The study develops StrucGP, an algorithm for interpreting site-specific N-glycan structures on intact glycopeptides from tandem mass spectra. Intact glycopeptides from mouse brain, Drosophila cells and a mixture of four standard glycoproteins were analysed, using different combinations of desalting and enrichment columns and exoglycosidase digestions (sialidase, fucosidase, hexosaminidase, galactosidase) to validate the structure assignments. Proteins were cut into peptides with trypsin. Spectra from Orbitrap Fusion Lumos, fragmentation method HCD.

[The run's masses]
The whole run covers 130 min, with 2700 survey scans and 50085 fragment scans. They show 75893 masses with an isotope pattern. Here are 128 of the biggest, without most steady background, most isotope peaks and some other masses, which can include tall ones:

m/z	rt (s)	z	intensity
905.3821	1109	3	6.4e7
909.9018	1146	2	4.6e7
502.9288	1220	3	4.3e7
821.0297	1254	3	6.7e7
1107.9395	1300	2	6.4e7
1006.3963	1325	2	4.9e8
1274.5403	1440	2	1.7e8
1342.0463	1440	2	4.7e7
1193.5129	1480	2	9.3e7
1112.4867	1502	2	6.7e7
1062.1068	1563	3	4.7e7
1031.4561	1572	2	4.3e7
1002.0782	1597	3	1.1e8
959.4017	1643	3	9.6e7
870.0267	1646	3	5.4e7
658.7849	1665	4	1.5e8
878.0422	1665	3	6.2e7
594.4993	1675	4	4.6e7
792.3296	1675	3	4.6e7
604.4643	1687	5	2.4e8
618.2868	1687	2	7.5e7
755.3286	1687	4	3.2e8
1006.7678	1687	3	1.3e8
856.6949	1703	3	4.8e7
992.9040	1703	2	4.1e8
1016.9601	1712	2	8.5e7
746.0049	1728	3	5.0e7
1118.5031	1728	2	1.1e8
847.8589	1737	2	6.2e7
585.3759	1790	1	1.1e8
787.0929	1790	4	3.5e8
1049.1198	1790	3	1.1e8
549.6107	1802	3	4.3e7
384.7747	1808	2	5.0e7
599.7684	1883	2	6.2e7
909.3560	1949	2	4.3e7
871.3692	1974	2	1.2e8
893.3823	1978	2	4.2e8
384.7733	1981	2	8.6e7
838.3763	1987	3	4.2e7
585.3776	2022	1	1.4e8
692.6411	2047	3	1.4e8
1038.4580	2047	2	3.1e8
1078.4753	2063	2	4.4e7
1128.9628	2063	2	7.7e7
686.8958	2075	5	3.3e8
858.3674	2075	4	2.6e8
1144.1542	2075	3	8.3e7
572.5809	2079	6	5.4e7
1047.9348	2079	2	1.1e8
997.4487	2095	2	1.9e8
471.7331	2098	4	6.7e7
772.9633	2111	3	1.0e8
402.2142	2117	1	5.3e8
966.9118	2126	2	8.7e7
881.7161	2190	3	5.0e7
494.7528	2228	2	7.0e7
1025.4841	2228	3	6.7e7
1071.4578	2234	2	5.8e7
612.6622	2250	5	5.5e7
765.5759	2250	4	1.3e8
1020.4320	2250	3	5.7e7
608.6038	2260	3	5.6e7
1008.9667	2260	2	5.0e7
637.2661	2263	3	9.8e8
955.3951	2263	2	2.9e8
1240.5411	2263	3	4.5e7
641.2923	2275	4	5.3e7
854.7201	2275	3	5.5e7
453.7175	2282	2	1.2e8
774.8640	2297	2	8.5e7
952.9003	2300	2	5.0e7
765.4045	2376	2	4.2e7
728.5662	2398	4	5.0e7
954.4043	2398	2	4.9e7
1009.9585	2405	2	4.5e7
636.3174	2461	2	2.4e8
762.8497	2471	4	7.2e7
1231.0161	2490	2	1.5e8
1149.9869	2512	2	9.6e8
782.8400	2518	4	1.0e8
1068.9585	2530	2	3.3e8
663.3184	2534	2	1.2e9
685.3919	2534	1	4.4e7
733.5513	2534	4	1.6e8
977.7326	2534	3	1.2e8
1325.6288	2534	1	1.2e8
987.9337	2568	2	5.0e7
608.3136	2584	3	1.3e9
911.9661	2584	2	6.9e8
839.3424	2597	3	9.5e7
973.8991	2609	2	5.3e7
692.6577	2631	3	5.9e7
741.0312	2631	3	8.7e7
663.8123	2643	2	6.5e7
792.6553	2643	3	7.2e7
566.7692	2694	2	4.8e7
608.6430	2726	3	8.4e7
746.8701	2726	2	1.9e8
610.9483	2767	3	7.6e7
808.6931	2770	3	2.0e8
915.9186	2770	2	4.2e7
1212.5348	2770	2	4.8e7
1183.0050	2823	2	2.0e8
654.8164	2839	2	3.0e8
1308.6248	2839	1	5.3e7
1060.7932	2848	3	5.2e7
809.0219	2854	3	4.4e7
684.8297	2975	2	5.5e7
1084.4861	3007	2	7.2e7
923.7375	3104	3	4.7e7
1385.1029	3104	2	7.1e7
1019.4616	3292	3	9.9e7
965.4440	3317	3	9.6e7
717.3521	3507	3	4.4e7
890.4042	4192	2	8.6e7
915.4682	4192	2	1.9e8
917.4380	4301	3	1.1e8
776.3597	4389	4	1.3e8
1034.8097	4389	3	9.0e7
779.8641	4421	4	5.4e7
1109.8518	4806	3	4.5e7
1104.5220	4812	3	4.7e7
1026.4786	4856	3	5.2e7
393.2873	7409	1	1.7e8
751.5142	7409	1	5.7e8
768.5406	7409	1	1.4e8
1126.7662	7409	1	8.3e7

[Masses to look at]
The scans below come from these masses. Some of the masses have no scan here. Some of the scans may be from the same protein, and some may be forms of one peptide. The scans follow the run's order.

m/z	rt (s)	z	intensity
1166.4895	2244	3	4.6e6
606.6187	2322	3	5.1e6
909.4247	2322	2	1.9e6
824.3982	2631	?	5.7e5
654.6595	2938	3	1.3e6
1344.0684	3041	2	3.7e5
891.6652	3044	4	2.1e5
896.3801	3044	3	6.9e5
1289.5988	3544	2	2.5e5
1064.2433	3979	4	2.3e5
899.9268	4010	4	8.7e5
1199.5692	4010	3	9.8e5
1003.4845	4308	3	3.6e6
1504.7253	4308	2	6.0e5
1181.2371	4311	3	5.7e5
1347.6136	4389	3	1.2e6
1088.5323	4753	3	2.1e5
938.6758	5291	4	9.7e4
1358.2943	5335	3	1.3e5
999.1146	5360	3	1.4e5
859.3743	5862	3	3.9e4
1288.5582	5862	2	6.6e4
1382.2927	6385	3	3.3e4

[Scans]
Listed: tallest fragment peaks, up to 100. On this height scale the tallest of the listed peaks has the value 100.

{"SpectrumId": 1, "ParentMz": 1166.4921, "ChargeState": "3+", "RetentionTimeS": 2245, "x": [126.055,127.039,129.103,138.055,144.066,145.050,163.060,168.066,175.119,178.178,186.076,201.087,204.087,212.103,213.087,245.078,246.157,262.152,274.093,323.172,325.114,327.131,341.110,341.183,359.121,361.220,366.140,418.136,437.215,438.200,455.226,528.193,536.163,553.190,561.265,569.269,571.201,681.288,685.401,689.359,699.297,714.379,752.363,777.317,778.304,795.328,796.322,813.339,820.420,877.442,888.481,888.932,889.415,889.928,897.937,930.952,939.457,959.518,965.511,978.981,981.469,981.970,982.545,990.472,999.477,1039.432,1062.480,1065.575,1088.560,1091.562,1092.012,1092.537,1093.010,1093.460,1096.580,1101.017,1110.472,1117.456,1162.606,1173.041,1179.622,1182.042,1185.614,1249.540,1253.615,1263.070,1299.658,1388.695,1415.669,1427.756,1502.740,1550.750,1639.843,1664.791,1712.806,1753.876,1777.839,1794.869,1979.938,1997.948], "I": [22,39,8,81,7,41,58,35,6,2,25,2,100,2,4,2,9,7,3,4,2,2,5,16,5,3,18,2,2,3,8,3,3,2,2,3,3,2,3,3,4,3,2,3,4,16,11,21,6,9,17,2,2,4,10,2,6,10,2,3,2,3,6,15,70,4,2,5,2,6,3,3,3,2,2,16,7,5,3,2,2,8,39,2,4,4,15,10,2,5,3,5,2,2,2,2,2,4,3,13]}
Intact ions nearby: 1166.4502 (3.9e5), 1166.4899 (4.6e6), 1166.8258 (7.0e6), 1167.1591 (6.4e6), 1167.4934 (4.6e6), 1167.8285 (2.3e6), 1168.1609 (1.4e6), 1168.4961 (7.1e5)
Suggested sequence: AEEDMDEAIEKGEAEQSEEEADEEDKAEDAR (weak)
From: Microtubule-associated protein 1B (MAP1B, P46821, Homo sapiens), if the peptide is right
Fragment annotation: 175.119 is y1 | 201.087 is b2 | 246.157 is y2 | 561.265 is y5 | 689.359 is y6 | 1062.480 is y9

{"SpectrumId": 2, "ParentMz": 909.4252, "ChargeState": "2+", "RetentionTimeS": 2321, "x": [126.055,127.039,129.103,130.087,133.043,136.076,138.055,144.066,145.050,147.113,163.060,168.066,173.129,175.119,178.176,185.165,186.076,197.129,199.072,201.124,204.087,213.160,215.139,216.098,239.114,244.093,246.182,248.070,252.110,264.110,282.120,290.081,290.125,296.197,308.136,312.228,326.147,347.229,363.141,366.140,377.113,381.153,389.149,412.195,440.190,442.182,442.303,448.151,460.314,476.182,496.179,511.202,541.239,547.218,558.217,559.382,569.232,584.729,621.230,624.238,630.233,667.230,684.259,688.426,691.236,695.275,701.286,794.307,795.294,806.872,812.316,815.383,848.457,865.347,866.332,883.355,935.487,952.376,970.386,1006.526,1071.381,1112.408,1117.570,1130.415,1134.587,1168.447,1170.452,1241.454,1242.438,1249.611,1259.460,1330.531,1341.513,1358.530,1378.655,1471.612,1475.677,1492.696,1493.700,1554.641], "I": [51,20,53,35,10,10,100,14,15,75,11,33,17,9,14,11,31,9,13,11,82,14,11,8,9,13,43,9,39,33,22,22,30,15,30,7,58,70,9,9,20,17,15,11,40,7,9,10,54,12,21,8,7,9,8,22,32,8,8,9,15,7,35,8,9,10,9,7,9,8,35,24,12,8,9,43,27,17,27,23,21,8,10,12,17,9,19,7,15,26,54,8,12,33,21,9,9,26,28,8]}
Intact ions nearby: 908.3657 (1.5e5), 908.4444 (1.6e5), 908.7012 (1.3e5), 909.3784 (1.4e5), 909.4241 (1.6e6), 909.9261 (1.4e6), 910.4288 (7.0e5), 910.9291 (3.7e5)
Suggested sequence: STHNEDQASC[Carbamidomethyl]EVLTVK (very strong)
From: Protein phosphatase 1H (Ppm1h, Q3UYC0)
Fragment annotation: 129.103 is y1-H2O | 130.087 is y1-NH3 | 133.043 is C(cam) immonium | 147.113 is y1 | 173.129 is internal-TV-CO | 185.165 is internal-VL-CO | 197.129 is internal-LT-H2O | 201.124 is internal-TV | 213.160 is internal-VL | 215.139 is internal-LT | 216.098 is internal-NE-CO | 239.114 is internal-TH | 244.093 is internal-NE | 246.182 is y2 | 248.070 is internal-SC[Carbamidomethyl] | 252.110 is internal-HN | 290.081 is internal-C[Carbamidomethyl]E | 308.136 is b3-H2O | 326.147 is b3 | 347.229 is y3 | 363.141 is internal-HNE-H2O | 377.113 is internal-SC[Carbamidomethyl]E | 381.153 is internal-HNE | 389.149 is internal-C[Carbamidomethyl]EV | 412.195 is a4 | 440.190 is b4 | 442.182 is b8^2 | 442.303 is y4-H2O | 448.151 is internal-ASC[Carbamidomethyl]E | 460.314 is y4 | 476.182 is internal-SC[Carbamidomethyl]EV | 496.179 is internal-HNED | 541.239 is a5 | 559.382 is y5 | 569.232 is b5 | 621.230 is b11-H2O^2 | 630.233 is b11^2 | 667.230 is b6-NH3 | 684.259 is b6 | 688.426 is y6 | 794.307 is b7-H2O | 795.294 is b7-NH3 | 806.872 is y14-NH3^2 | 812.316 is b7 | 815.383 is y14^2 | 848.457 is y7 | 865.347 is b8-H2O | 866.332 is b8-NH3 | 883.355 is b8 | 935.487 is y8 | 952.376 is b9-H2O | 970.386 is b9 | 1006.526 is y9 | 1112.408 is b10-H2O | 1130.415 is b10 | 1134.587 is y10 | 1241.454 is b11-H2O | 1242.438 is b11-NH3 | 1249.611 is y11 | 1259.460 is b11 | 1330.531 is a12 | 1341.513 is b12-NH3 | 1358.530 is b12 | 1378.655 is y12 | 1471.612 is b13 | 1475.677 is y13-NH3 | 1492.696 is y13 | 1493.700 is y13 13C | 1554.641 is b14-H2O

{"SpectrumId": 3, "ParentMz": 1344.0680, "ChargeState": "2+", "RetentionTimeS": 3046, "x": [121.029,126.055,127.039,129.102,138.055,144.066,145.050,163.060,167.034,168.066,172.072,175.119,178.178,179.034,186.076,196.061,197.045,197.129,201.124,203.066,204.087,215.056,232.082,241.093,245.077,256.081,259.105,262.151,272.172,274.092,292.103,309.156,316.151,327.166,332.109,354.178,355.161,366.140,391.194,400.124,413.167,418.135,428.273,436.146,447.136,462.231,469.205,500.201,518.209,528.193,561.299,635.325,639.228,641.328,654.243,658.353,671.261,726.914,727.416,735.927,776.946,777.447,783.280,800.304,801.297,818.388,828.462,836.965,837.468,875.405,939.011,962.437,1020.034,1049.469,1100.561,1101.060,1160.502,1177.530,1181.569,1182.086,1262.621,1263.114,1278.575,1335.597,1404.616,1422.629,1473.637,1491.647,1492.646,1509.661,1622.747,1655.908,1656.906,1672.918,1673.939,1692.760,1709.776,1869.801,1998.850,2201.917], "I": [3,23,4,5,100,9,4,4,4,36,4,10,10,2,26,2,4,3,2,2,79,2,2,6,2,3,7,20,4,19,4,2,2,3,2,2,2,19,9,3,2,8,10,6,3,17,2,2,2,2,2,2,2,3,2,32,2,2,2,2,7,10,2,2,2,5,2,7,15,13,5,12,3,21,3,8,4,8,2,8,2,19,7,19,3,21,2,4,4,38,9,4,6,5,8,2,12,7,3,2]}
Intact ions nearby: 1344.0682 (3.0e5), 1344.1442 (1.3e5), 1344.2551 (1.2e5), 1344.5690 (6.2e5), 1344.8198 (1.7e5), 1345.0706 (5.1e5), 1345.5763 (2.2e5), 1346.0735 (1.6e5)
Suggested sequence: GNSLDSDEC[Carbamidomethyl]SLSSGTQSSGC[Carbamidomethyl]PVAESR (very strong)
From: Rho guanine nucleotide exchange factor TIAM2 (Tiam2, Q6ZPF3)
Fragment annotation: 172.072 is b2 | 175.119 is y1 | 241.093 is b3-H2O | 259.105 is b3 | 262.151 is y2 | 316.151 is internal-SLD | 332.109 is internal-SDE | 354.178 is b4-H2O | 355.161 is b4-NH3 | 391.194 is y3 | 447.136 is internal-DSDE | 462.231 is y4 | 469.205 is b5-H2O | 561.299 is y5 | 641.328 is y6-NH3 | 658.353 is y6 | 671.261 is b7-H2O | 800.304 is b8-H2O | 801.297 is b8-NH3 | 818.388 is y7 | 875.405 is y8 | 962.437 is y9 | 1049.469 is y10 | 1160.502 is y11-NH3 | 1177.530 is y11 | 1278.575 is y12 | 1335.597 is y13 | 1404.616 is y14-H2O | 1422.629 is y14 | 1491.647 is y15-H2O | 1492.646 is y15-NH3 | 1509.661 is y15 | 1622.747 is y16 | 1692.760 is y17-NH3 | 1709.776 is y17 | 1869.801 is y18 | 1998.850 is y19

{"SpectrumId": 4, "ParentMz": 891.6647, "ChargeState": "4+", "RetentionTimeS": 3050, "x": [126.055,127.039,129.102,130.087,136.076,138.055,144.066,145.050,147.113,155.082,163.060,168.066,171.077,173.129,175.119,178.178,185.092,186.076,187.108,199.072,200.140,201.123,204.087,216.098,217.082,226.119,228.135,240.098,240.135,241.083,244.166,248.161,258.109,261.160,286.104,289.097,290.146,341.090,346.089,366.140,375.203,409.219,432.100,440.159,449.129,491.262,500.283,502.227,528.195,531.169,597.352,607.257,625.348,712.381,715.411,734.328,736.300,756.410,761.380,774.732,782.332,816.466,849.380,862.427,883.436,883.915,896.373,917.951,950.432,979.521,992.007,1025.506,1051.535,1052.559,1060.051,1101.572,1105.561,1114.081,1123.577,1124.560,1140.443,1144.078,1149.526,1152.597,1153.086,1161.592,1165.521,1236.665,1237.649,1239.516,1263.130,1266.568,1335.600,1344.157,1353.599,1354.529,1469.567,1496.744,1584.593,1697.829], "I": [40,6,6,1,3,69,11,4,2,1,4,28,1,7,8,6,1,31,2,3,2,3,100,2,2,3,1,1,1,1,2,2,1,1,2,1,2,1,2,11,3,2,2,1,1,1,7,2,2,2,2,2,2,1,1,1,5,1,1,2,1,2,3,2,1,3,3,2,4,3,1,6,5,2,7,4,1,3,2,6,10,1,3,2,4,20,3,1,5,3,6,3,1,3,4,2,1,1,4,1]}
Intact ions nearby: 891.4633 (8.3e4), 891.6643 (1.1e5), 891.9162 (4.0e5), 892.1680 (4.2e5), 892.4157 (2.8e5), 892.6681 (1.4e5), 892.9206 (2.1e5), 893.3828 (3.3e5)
Suggested sequence: IFNIHSGNGSIYTSKPLDR plus an N-glycan near 1445 Da; its composition is open (strong)
From: Cadherin-10 (Cdh10, P70408)
Fragment annotation: 136.076 is Y immonium | 138.055 is HexNAc fragment | 144.066 is HexNAc fragment | 168.066 is HexNAc-2H2O | 173.129 is internal-SI-CO | 175.119 is y1 | 186.076 is HexNAc-H2O | 200.140 is internal-NI-CO | 201.123 is internal-SI | 204.087 is HexNAc | 228.135 is internal-NI | 261.160 is b2 | 290.146 is y2 | 366.140 is HexHexNAc | 375.203 is b3 | 500.283 is y4 | 528.195 is Hex2HexNAc | 597.352 is a5 | 625.348 is b5 | 712.381 is b6 | 715.411 is y6 | 774.732 is Y1^3 | 816.466 is y7 | 883.436 is b8 | 979.521 is y8 | 1060.051 is Y0^2 | 1161.592 is Y1^2 | 1236.665 is y11 | 1263.130 is Y2^2 | 1344.157 is Y3^2

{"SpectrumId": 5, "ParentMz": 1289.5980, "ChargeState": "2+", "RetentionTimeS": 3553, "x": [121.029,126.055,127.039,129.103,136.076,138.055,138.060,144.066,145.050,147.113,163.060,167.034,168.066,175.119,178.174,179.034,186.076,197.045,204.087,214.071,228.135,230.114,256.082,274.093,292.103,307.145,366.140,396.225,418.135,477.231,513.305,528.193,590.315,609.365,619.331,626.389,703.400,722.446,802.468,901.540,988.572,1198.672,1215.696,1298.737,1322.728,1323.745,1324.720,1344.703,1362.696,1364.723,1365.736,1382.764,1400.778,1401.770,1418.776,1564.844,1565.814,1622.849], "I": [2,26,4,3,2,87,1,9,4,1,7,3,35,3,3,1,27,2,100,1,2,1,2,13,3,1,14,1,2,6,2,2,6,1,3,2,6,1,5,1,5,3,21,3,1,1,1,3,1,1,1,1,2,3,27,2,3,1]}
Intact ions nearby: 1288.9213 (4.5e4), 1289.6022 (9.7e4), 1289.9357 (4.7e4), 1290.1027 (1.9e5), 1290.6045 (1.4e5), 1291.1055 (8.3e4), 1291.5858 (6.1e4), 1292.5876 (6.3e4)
Suggested sequence: NLSVVILGASDK plus an N-glycan near 1362 Da; its composition is open (strong)
From: Cadherin-13 (Cdh13, Q9WTR5)
Fragment annotation: 129.103 is y1-H2O | 138.055 is HexNAc fragment | 144.066 is HexNAc fragment | 147.113 is y1 | 168.066 is HexNAc-2H2O | 186.076 is HexNAc-H2O | 204.087 is HexNAc | 228.135 is b2 | 366.140 is HexHexNAc | 396.225 is b4-H2O | 477.231 is y5 | 513.305 is b5 | 528.193 is Hex2HexNAc | 590.315 is y6 | 609.365 is b6-NH3 | 626.389 is b6 | 703.400 is y7 | 722.446 is b7-NH3 | 802.468 is y8 | 901.540 is y9 | 988.572 is y10 | 1215.696 is Y0 | 1418.776 is Y1 | 1564.844 is Y1+Fuc

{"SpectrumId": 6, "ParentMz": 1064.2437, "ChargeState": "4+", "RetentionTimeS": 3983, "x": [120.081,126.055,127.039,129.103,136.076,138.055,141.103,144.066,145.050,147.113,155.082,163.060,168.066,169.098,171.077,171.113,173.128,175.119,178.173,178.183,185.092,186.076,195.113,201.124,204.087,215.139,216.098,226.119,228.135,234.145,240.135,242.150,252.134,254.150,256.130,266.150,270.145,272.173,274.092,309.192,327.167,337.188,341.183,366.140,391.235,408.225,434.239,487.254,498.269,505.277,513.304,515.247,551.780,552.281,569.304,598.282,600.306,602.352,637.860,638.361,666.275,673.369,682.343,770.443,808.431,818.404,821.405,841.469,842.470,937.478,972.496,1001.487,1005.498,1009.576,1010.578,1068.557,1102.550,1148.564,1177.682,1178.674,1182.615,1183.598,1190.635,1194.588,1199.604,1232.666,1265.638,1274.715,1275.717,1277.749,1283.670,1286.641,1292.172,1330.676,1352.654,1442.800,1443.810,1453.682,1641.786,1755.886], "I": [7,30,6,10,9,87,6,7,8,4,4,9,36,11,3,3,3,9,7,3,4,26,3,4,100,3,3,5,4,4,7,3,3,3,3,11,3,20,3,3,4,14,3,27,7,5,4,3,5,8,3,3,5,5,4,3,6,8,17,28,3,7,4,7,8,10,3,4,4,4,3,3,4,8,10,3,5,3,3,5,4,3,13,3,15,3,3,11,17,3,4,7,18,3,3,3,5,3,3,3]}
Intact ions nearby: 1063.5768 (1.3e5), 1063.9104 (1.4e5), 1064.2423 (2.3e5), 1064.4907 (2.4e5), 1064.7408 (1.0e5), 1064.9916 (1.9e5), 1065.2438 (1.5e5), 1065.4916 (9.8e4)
Suggested sequence: NLSVVILGASDKDLHPNTDPFK carrying about 1874 Da of N-glycan of unsettled composition (strong)
From: Cadherin-13 (Cdh13, Q9WTR5)
Fragment annotation: 120.081 is F immonium | 129.103 is y1-H2O | 138.055 is HexNAc fragment | 144.066 is HexNAc fragment | 147.113 is y1 | 168.066 is HexNAc-2H2O | 171.113 is internal-LG | 173.128 is internal-LS-CO | 186.076 is HexNAc-H2O | 201.124 is internal-LS | 204.087 is HexNAc | 216.098 is internal-NT | 228.135 is b2 | 242.150 is internal-LGA | 366.140 is HexHexNAc | 391.235 is y3 | 513.304 is b5 | 818.404 is y7 | 821.405 is y15^2 | 1068.557 is y9 | 1190.635 is Y0^2 | 1292.172 is Y1^2 | 1641.786 is y15

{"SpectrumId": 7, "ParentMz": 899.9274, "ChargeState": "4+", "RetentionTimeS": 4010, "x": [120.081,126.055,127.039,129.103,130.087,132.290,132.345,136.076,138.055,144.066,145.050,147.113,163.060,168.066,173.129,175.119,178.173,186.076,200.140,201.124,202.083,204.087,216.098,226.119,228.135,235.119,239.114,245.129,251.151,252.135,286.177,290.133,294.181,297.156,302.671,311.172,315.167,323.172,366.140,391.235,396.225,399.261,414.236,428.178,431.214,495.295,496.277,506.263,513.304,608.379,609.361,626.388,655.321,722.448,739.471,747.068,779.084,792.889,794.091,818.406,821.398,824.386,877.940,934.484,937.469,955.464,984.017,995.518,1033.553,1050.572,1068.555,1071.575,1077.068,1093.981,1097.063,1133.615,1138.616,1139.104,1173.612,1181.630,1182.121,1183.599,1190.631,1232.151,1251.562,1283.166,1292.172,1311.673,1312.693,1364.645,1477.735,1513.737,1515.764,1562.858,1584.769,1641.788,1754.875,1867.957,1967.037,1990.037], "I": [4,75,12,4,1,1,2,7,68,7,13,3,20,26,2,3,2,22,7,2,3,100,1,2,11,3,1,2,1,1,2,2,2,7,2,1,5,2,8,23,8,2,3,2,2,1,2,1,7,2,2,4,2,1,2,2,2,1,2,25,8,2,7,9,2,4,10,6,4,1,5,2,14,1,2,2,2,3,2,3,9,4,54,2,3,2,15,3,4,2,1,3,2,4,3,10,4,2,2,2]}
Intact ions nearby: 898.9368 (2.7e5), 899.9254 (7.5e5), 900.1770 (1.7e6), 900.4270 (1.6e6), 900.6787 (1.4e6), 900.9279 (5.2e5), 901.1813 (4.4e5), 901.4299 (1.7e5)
Suggested sequence: N[Glycan:HexNAc2Hex5]LSVVILGASDKDLHPNTDPFK (strong)
From: Cadherin-13 (Cdh13, Q9WTR5)
Fragment annotation: 120.081 is F immonium | 129.103 is y1-H2O | 130.087 is y1-NH3 | 138.055 is HexNAc fragment | 144.066 is HexNAc fragment | 147.113 is y1 | 168.066 is HexNAc-2H2O | 173.129 is internal-LS-CO | 186.076 is HexNAc-H2O | 200.140 is a2 | 201.124 is internal-LS | 204.087 is HexNAc | 216.098 is internal-NT | 228.135 is b2 | 235.119 is internal-HP | 245.129 is internal-PF | 251.151 is internal-LH | 286.177 is internal-SVV | 294.181 is y2 | 297.156 is b3-H2O | 315.167 is b3 | 366.140 is HexHexNAc | 391.235 is y3 | 396.225 is b4-H2O | 399.261 is internal-LSVV | 414.236 is b4 | 428.178 is internal-PNTD | 495.295 is b5-H2O | 496.277 is b5-NH3 | 506.263 is y4 | 513.304 is b5 | 608.379 is b6-H2O | 609.361 is b6-NH3 | 626.388 is b6 | 722.448 is b7-NH3 | 739.471 is b7 | 792.889 is y14^2 | 794.091 is Y0^3 | 818.406 is y7 | 821.398 is y15^2 | 877.940 is y16^2 | 934.484 is y17^2 | 955.464 is y8 | 984.017 is y18^2 | 995.518 is b19^2 | 1033.553 is y19^2 | 1068.555 is y9 | 1077.068 is y20^2 | 1133.615 is y21^2 | 1190.631 is Y0^2 | 1292.172 is Y1^2 | 1311.673 is y11 | 1513.737 is y13 | 1562.858 is b15 | 1584.769 is y14 | 1641.788 is y15 | 1754.875 is y16 | 1867.957 is y17 | 1967.037 is y18 | 1990.037 is b19

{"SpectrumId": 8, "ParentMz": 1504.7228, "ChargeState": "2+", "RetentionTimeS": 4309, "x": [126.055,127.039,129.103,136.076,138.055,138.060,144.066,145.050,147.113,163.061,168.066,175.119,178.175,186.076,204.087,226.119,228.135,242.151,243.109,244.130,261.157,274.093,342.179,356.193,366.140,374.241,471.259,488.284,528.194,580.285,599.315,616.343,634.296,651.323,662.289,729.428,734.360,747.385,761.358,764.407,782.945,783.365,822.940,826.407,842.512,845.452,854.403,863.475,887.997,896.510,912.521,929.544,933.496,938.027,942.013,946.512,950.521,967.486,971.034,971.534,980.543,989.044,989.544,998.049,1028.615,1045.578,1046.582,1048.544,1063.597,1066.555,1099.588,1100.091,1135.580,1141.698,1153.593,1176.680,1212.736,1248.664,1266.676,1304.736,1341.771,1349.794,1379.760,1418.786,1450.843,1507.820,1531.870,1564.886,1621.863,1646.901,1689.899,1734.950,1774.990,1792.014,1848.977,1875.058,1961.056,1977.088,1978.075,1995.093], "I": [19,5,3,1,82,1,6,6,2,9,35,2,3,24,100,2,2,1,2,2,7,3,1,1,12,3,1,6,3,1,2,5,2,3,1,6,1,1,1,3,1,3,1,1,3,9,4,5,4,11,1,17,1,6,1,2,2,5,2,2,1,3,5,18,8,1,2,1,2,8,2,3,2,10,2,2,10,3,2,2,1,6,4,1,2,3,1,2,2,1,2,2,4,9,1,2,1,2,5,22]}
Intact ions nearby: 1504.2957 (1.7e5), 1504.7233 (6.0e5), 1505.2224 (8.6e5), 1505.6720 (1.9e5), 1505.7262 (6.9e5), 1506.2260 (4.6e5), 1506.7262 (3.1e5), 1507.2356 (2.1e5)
Suggested sequence: IN[Glycan:HexNAc2Hex5]NTHALVSLLQNLNK (strong)
From: Cadherin-13 (Cdh13, Q9WTR5)
Fragment annotation: 129.103 is y1-H2O | 138.055 is HexNAc fragment | 144.066 is HexNAc fragment | 147.113 is y1 | 168.066 is HexNAc-2H2O | 186.076 is HexNAc-H2O | 204.087 is HexNAc | 228.135 is b2 | 242.151 is internal-LQ | 243.109 is internal-QN | 244.130 is y2-NH3 | 261.157 is y2 | 342.179 is b3 | 356.193 is internal-LQN | 366.140 is HexHexNAc | 374.241 is y3 | 471.259 is y4-NH3 | 488.284 is y4 | 528.194 is Hex2HexNAc | 580.285 is b5 | 599.315 is y5-NH3 | 616.343 is y5 | 634.296 is b6-NH3 | 651.323 is b6 | 729.428 is y6 | 747.385 is b7-NH3 | 764.407 is b7 | 782.945 is y14^2 | 842.512 is y7 | 863.475 is b8 | 896.510 is Y0^2 | 912.521 is y8-NH3 | 929.544 is y8 | 998.049 is Y1^2 | 1028.615 is y9 | 1045.578 is b10-H2O | 1046.582 is b10-H2O 13C | 1063.597 is b10 | 1099.588 is Y2^2 | 1100.091 is Y2^2 13C | 1141.698 is y10 | 1176.680 is b11 | 1212.736 is y11 | 1304.736 is b12 | 1349.794 is y12 | 1418.786 is b13 | 1450.843 is y13 | 1531.870 is b14 | 1564.886 is y14 | 1792.014 is Y0 | 1995.093 is Y1

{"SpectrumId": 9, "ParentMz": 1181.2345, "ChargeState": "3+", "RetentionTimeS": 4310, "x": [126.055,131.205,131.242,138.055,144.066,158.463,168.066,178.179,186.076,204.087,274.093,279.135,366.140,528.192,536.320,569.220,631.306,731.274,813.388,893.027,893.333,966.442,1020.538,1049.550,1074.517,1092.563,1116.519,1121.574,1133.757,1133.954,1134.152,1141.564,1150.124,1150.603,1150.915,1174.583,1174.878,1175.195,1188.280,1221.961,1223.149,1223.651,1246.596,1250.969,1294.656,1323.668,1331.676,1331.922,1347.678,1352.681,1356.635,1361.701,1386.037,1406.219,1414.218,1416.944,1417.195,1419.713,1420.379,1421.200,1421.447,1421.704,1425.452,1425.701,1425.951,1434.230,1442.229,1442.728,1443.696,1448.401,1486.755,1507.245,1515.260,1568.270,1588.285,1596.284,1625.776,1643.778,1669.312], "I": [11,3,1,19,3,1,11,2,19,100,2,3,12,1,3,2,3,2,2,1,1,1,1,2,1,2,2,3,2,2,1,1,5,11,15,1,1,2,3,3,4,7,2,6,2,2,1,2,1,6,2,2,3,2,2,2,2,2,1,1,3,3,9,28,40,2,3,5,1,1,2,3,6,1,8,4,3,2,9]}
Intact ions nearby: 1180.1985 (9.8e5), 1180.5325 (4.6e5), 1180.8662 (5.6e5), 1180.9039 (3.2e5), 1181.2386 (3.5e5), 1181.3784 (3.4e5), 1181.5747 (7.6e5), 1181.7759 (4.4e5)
Suggested sequence: unknown

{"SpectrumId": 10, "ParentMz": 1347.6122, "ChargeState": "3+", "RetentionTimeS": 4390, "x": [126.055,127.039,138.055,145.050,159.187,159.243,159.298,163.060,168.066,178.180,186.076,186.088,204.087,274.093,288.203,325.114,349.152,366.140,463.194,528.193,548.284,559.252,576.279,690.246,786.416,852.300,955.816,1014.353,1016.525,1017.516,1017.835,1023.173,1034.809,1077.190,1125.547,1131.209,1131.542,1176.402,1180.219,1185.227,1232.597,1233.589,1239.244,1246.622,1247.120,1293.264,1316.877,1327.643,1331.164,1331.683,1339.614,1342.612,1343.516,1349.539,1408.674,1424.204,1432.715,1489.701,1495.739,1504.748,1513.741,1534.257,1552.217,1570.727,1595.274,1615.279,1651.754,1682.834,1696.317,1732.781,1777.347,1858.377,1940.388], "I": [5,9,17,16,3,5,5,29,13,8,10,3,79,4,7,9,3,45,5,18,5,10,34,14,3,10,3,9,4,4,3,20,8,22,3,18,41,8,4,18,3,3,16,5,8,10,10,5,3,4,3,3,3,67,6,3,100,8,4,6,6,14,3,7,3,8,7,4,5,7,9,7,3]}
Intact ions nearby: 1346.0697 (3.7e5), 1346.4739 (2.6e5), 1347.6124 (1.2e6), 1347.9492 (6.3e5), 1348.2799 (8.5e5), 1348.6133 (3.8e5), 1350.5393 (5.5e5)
Suggested sequence: ANYNLPIMVTDSGKPPM[Oxidation]TN[Glycan:HexNAc2Hex5Fuc1]ITDLR picked at isotope +1 (strong)
From: Cadherin-13 (Cdh13, Q9WTR5)
Fragment annotation: 138.055 is HexNAc fragment | 168.066 is HexNAc-2H2O | 186.076 is HexNAc-H2O | 186.088 is b2 | 204.087 is HexNAc | 288.203 is y2 | 349.152 is b3 | 366.140 is HexHexNAc | 463.194 is b4 | 528.193 is Hex2HexNAc | 548.284 is a5 | 559.252 is b5-NH3 | 576.279 is b5 | 786.416 is b7 | 1016.525 is b9 | 1077.190 is Y2+Fuc^3 | 1232.597 is b11 | 1246.622 is y22^2 | 1247.120 is y22^2 13C | 1504.748 is b14 | 1513.741 is Y1+Fuc^2 | 1615.279 is Y2+Fuc^2

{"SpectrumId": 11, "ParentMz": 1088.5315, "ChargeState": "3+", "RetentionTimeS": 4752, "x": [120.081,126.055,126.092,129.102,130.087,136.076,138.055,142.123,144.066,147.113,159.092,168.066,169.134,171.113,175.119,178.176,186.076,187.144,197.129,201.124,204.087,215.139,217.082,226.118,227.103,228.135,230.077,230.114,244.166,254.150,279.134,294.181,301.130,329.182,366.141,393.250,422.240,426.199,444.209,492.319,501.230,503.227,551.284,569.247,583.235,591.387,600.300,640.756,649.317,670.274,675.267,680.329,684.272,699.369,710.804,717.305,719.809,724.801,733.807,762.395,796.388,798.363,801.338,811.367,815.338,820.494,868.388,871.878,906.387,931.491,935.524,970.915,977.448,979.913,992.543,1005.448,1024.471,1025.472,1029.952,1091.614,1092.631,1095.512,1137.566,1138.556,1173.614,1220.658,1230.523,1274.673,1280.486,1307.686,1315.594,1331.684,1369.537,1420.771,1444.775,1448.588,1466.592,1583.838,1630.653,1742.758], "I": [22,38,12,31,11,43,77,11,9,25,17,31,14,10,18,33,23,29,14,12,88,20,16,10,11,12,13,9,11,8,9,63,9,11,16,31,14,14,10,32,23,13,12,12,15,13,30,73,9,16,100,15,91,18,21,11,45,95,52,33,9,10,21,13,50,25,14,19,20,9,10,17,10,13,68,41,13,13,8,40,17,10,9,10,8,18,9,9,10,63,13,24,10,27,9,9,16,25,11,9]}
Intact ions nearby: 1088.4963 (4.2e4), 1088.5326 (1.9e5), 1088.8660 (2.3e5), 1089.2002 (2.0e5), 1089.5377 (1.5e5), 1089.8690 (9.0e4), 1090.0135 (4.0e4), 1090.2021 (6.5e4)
Suggested sequence: LTPPVQEEMGHC[Carbamidomethyl]DSVYLSEVGDTQVVVFK (very strong)
From: T-complex protein 1 subunit theta (Cct8, P42932)
Fragment annotation: 120.081 is F immonium | 129.102 is y1-H2O | 130.087 is y1-NH3 | 136.076 is Y immonium | 147.113 is y1 | 187.144 is a2 | 197.129 is y3^2 | 215.139 is b2 | 294.181 is y2 | 329.182 is internal-TQV | 393.250 is y3 | 422.240 is internal-PPVQ | 444.209 is internal-DTQV | 492.319 is y4 | 551.284 is internal-PPVQE | 591.387 is y5 | 680.329 is internal-PPVQEE | 820.494 is y7 | 935.524 is y8 | 992.543 is y9 | 1091.614 is y10 | 1220.658 is y11 | 1307.686 is y12 | 1420.771 is y13 | 1583.838 is y14

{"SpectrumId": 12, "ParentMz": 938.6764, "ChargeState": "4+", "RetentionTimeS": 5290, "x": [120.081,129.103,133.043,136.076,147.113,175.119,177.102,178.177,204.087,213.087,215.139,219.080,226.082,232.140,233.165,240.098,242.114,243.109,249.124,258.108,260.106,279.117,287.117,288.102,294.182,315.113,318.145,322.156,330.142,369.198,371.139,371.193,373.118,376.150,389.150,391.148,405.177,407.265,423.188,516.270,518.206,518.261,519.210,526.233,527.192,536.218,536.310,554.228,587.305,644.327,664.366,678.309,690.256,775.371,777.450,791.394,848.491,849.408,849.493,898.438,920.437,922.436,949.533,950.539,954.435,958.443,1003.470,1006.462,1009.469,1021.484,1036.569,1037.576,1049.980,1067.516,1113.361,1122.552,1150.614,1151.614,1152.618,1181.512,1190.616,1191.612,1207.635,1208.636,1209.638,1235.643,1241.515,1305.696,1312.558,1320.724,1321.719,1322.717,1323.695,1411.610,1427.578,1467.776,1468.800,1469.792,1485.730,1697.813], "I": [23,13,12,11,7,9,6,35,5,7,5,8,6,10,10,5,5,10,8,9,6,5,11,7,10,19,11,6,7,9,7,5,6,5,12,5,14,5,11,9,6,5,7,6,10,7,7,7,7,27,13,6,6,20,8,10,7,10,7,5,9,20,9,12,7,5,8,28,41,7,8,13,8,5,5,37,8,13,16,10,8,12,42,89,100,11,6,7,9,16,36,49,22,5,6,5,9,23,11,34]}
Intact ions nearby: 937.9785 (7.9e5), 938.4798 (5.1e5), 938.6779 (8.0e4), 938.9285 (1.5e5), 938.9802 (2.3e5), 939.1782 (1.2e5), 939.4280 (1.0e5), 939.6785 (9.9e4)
Suggested sequence: GFSKEELETC[Carbamidomethyl]MVNQSPGC[Carbamidomethyl]PDYSILSFMGAFHGR (very strong)
From: 4-aminobutyrate aminotransferase, mitochondrial (Abat, P61922)
Fragment annotation: 120.081 is F immonium | 133.043 is C(cam) immonium | 136.076 is Y immonium | 175.119 is y1 | 177.102 is a2 | 232.140 is y2 | 242.114 is internal-SPG | 260.106 is internal-MGA | 315.113 is internal-PGC[Carbamidomethyl] | 330.142 is internal-NQS | 369.198 is y3 | 373.118 is internal-C[Carbamidomethyl]PD | 376.150 is internal-PDY | 391.148 is internal-C[Carbamidomethyl]MV | 516.270 is y4 | 527.192 is internal-PGC[Carbamidomethyl]PD | 587.305 is y5 | 644.327 is y6 | 678.309 is b6 | 690.256 is internal-PGC[Carbamidomethyl]PDY | 775.371 is y7 | 791.394 is b7 | 849.408 is y15^2 | 920.437 is b8 | 922.436 is y8 | 1003.470 is b9-H2O | 1006.462 is y18^2 | 1009.469 is y9 | 1021.484 is b9 | 1049.980 is y19^2 | 1122.552 is y10 | 1181.512 is b10 | 1235.643 is y11 | 1312.558 is b11 | 1485.730 is y13 | 1697.813 is y15

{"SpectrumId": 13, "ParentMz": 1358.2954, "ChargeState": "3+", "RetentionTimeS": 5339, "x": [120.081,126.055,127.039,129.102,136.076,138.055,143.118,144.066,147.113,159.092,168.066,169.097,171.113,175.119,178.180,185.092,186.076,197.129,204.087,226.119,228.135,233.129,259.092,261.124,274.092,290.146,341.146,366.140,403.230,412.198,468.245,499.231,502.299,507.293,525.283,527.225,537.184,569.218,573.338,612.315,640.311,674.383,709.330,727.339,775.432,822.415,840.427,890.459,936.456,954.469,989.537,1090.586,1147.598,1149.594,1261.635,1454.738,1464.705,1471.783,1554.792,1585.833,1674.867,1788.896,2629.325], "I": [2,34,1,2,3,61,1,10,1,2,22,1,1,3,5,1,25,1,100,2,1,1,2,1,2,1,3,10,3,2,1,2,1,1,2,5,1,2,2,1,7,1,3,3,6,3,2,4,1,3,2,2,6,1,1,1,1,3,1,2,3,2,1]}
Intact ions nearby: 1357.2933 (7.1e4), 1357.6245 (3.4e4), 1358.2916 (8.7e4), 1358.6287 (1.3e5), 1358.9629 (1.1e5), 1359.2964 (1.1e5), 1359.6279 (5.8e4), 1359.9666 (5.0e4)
Suggested sequence: no confident match

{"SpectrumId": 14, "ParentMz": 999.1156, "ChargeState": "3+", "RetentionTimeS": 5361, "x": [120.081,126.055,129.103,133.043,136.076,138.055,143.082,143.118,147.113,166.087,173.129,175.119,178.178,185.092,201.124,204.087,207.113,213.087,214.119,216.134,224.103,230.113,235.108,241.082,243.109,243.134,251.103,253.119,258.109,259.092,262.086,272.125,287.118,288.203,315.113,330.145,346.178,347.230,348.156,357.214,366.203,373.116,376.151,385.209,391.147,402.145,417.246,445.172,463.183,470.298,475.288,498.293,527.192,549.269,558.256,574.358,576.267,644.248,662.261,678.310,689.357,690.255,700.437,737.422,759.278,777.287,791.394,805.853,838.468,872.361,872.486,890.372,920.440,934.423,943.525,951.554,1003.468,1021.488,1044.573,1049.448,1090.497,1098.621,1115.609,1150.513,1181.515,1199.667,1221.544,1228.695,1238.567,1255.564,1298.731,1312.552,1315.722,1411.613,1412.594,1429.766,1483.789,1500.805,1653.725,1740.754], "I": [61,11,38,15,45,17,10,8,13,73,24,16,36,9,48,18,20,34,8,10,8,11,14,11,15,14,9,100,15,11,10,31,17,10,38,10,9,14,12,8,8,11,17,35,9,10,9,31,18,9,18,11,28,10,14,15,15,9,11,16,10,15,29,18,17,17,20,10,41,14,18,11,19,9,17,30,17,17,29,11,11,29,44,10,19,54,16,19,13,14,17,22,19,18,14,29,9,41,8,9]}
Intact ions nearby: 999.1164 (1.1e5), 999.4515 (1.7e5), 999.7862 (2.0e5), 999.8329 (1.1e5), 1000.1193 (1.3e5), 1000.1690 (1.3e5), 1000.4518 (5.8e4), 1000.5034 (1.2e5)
Relative to scan 12, this peptide measures about 756.35 Da lighter. The peaks in common include scan 12's b6, b7, b8, b9, b10 and b11. Shifted by that mass: that scan's y8 to 166.087 (y1 here), y9 to 253.119 (y2 here), y10 to 366.203 (y3 here).
Suggested sequence: GFSKEELETC[Carbamidomethyl]MVNQSPGC[Carbamidomethyl]PDYSILSF (very strong)
From: 4-aminobutyrate aminotransferase, mitochondrial (Abat, P61922)
Fragment annotation: 120.081 is F immonium | 133.043 is C(cam) immonium | 136.076 is Y immonium | 166.087 is y1 | 235.108 is y2-H2O | 253.119 is y2 | 315.113 is internal-PGC[Carbamidomethyl] | 366.203 is y3 | 373.116 is internal-C[Carbamidomethyl]PD | 376.151 is internal-PDY | 391.147 is internal-C[Carbamidomethyl]MV | 402.145 is internal-SPGC[Carbamidomethyl] | 463.183 is internal-PDYS | 527.192 is internal-PGC[Carbamidomethyl]PD | 549.269 is b5 | 576.267 is internal-PDYSI | 678.310 is b6 | 690.255 is internal-PGC[Carbamidomethyl]PDY | 791.394 is b7 | 920.440 is b8 | 1003.468 is b9-H2O | 1021.488 is b9 | 1181.515 is b10 | 1255.564 is y11 | 1312.552 is b11 | 1411.613 is b12 | 1653.725 is b14 | 1740.754 is b15

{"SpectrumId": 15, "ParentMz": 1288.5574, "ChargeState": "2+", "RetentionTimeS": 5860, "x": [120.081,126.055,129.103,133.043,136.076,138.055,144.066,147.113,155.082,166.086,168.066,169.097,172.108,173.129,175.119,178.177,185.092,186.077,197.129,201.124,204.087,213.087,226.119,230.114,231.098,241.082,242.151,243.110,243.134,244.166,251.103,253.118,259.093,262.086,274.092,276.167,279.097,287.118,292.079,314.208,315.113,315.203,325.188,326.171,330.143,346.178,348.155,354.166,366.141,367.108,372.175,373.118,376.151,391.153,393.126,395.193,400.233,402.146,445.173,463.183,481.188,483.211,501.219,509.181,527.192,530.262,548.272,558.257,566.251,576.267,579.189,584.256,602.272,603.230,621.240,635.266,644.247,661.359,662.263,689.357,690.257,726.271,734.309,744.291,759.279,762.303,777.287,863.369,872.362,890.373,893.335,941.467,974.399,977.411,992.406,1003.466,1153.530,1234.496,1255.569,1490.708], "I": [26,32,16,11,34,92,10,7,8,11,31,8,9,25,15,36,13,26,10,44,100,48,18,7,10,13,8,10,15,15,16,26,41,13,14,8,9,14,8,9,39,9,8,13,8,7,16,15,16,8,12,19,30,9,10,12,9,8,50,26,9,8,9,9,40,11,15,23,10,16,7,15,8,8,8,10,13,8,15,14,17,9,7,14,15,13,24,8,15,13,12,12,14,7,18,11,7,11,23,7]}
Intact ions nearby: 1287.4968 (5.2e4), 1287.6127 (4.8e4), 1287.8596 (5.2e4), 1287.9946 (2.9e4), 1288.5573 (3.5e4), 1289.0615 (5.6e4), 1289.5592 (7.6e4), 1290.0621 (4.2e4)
Relative to scan 14, the neutral mass is about 419.22 Da lighter. Recurring here: scan 14's y1, y2 and y11. Moved by the same mass: that scan's b6 to 259.093 (b2 here), b7 to 372.175 (b3 here), b8 to 501.219 (b4 here), b9 to 602.272 (b5 here), b10 to 762.303 (b6 here).
Suggested sequence: EELETC[Carbamidomethyl]MVNQSPGC[Carbamidomethyl]PDYSILSF (very strong)
From: 4-aminobutyrate aminotransferase, mitochondrial (Abat, P61922)
Fragment annotation: 120.081 is F immonium | 133.043 is C(cam) immonium | 136.076 is Y immonium | 166.086 is y1 | 231.098 is a2 | 241.082 is b2-H2O | 253.118 is y2 | 259.093 is b2 | 314.208 is internal-SIL | 315.113 is internal-PGC[Carbamidomethyl] | 330.143 is internal-NQS | 354.166 is b3-H2O | 372.175 is b3 | 373.118 is internal-C[Carbamidomethyl]PD | 376.151 is internal-PDY | 393.126 is internal-TC[Carbamidomethyl]M | 402.146 is internal-SPGC[Carbamidomethyl] | 463.183 is internal-PDYS | 483.211 is b4-H2O | 501.219 is b4 | 527.192 is internal-PGC[Carbamidomethyl]PD | 576.267 is internal-PDYSI | 584.256 is b5-H2O | 602.272 is b5 | 690.257 is internal-PGC[Carbamidomethyl]PDY | 734.309 is a6 | 744.291 is b6-H2O | 762.303 is b6 | 893.335 is b7 | 941.467 is y8 | 974.399 is b8-H2O | 992.406 is b8 | 1234.496 is b10 | 1255.569 is y11

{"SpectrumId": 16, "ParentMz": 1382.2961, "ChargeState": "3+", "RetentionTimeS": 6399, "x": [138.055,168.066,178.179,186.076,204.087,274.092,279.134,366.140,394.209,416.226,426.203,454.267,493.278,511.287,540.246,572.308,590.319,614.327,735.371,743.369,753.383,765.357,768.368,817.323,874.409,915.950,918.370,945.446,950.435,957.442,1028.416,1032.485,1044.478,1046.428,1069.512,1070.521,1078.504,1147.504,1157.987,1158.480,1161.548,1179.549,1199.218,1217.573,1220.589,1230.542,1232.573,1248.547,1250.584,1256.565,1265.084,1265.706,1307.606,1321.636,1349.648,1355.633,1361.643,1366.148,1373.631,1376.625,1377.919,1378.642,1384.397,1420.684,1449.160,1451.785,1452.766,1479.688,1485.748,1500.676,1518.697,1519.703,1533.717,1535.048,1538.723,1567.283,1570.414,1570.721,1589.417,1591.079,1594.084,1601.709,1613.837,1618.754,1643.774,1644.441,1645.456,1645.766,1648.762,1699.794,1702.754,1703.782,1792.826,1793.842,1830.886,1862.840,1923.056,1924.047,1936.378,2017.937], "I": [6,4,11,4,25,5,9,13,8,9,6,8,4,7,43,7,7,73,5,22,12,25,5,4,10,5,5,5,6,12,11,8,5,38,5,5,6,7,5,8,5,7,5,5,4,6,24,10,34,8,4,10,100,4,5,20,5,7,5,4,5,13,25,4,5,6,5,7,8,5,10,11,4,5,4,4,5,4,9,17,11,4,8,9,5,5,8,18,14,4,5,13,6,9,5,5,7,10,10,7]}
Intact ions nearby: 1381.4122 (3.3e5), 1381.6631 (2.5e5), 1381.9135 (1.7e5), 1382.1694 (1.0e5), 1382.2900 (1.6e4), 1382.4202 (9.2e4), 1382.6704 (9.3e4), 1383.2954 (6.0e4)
Suggested sequence: DVAGASWGNVSGEEEEEEDGPAVLVEQLTDSAMEPTGPSR (strong)
From: Guanine nucleotide-binding protein-like 1 (Gnl1, P36916)
Fragment annotation: 416.226 is y4 | 614.327 is y6 | 743.369 is y7 | 874.409 is y8 | 915.950 is y17^2 | 945.446 is y9 | 957.442 is b10 | 1032.485 is y10 | 1044.478 is b11 | 1147.504 is y11 | 1230.542 is b13 | 1248.547 is y12 | 1361.643 is y13 | 1376.625 is p-NH3^3 | 1449.160 is y27-H2O^2 | 1601.709 is y15-NH3 | 1618.754 is y15 | 1699.794 is y16-H2O | 1830.886 is y17

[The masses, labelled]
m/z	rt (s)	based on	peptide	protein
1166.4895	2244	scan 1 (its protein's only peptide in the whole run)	AEEDMDEAIEKGEAEQSEEEADEEDKAEDAR (uncertain)	MAP1B, if the peptide is right (rests on one peptide)
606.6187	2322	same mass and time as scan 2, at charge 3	STHNEDQASC[Carbamidomethyl]EVLTVK	Ppm1h
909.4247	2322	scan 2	STHNEDQASC[Carbamidomethyl]EVLTVK	Ppm1h
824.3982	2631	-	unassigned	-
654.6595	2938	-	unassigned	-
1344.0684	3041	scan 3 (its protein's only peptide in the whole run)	GNSLDSDEC[Carbamidomethyl]SLSSGTQSSGC[Carbamidomethyl]PVAESR	Tiam2 (rests on one peptide)
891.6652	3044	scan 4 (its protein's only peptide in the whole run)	IFNIHSGNGSIYTSKPLDR, glycosylated (about 1445 Da of glycan, composition uncertain)	Cdh10 (rests on one peptide)
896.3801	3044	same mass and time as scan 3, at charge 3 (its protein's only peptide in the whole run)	GNSLDSDEC[Carbamidomethyl]SLSSGTQSSGC[Carbamidomethyl]PVAESR	Tiam2 (rests on one peptide)
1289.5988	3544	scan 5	NLSVVILGASDK with an N-glycan of about 1362 Da, composition not settled	Cdh13
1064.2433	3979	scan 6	NLSVVILGASDKDLHPNTDPFK, glycosylated (about 1874 Da of glycan, composition uncertain)	Cdh13
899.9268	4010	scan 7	N[Glycan:HexNAc2Hex5]LSVVILGASDKDLHPNTDPFK	Cdh13
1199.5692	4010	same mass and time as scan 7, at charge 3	N[Glycan:HexNAc2Hex5]LSVVILGASDKDLHPNTDPFK	Cdh13
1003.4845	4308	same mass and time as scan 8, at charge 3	IN[Glycan:HexNAc2Hex5]NTHALVSLLQNLNK	Cdh13
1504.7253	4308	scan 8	IN[Glycan:HexNAc2Hex5]NTHALVSLLQNLNK	Cdh13
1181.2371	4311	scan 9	unassigned	-
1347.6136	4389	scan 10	ANYNLPIMVTDSGKPPM[Oxidation]TN[Glycan:HexNAc2Hex5Fuc1]ITDLR picked at isotope +1	Cdh13
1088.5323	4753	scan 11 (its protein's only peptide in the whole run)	LTPPVQEEMGHC[Carbamidomethyl]DSVYLSEVGDTQVVVFK	Cct8 (rests on one peptide)
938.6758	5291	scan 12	GFSKEELETC[Carbamidomethyl]MVNQSPGC[Carbamidomethyl]PDYSILSFMGAFHGR	Abat
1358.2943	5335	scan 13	unassigned	-
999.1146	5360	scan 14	GFSKEELETC[Carbamidomethyl]MVNQSPGC[Carbamidomethyl]PDYSILSF	Abat
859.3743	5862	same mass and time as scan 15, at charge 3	EELETC[Carbamidomethyl]MVNQSPGC[Carbamidomethyl]PDYSILSF	Abat
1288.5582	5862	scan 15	EELETC[Carbamidomethyl]MVNQSPGC[Carbamidomethyl]PDYSILSF	Abat
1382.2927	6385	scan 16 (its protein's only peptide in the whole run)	DVAGASWGNVSGEEEEEEDGPAVLVEQLTDSAMEPTGPSR	Gnl1 (rests on one peptide)

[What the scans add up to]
- Scans 5, 6, 7, 8 and 10: 4 peptides of Cadherin-13 (Cdh13, Q9WTR5). These scans cover residues 598-619 and 637-676 of its 714 residues.
- Scans 12, 14 and 15: 3 peptides of 4-aminobutyrate aminotransferase, mitochondrial (Abat, P61922). These scans cover residues 188-220 of its 500 residues.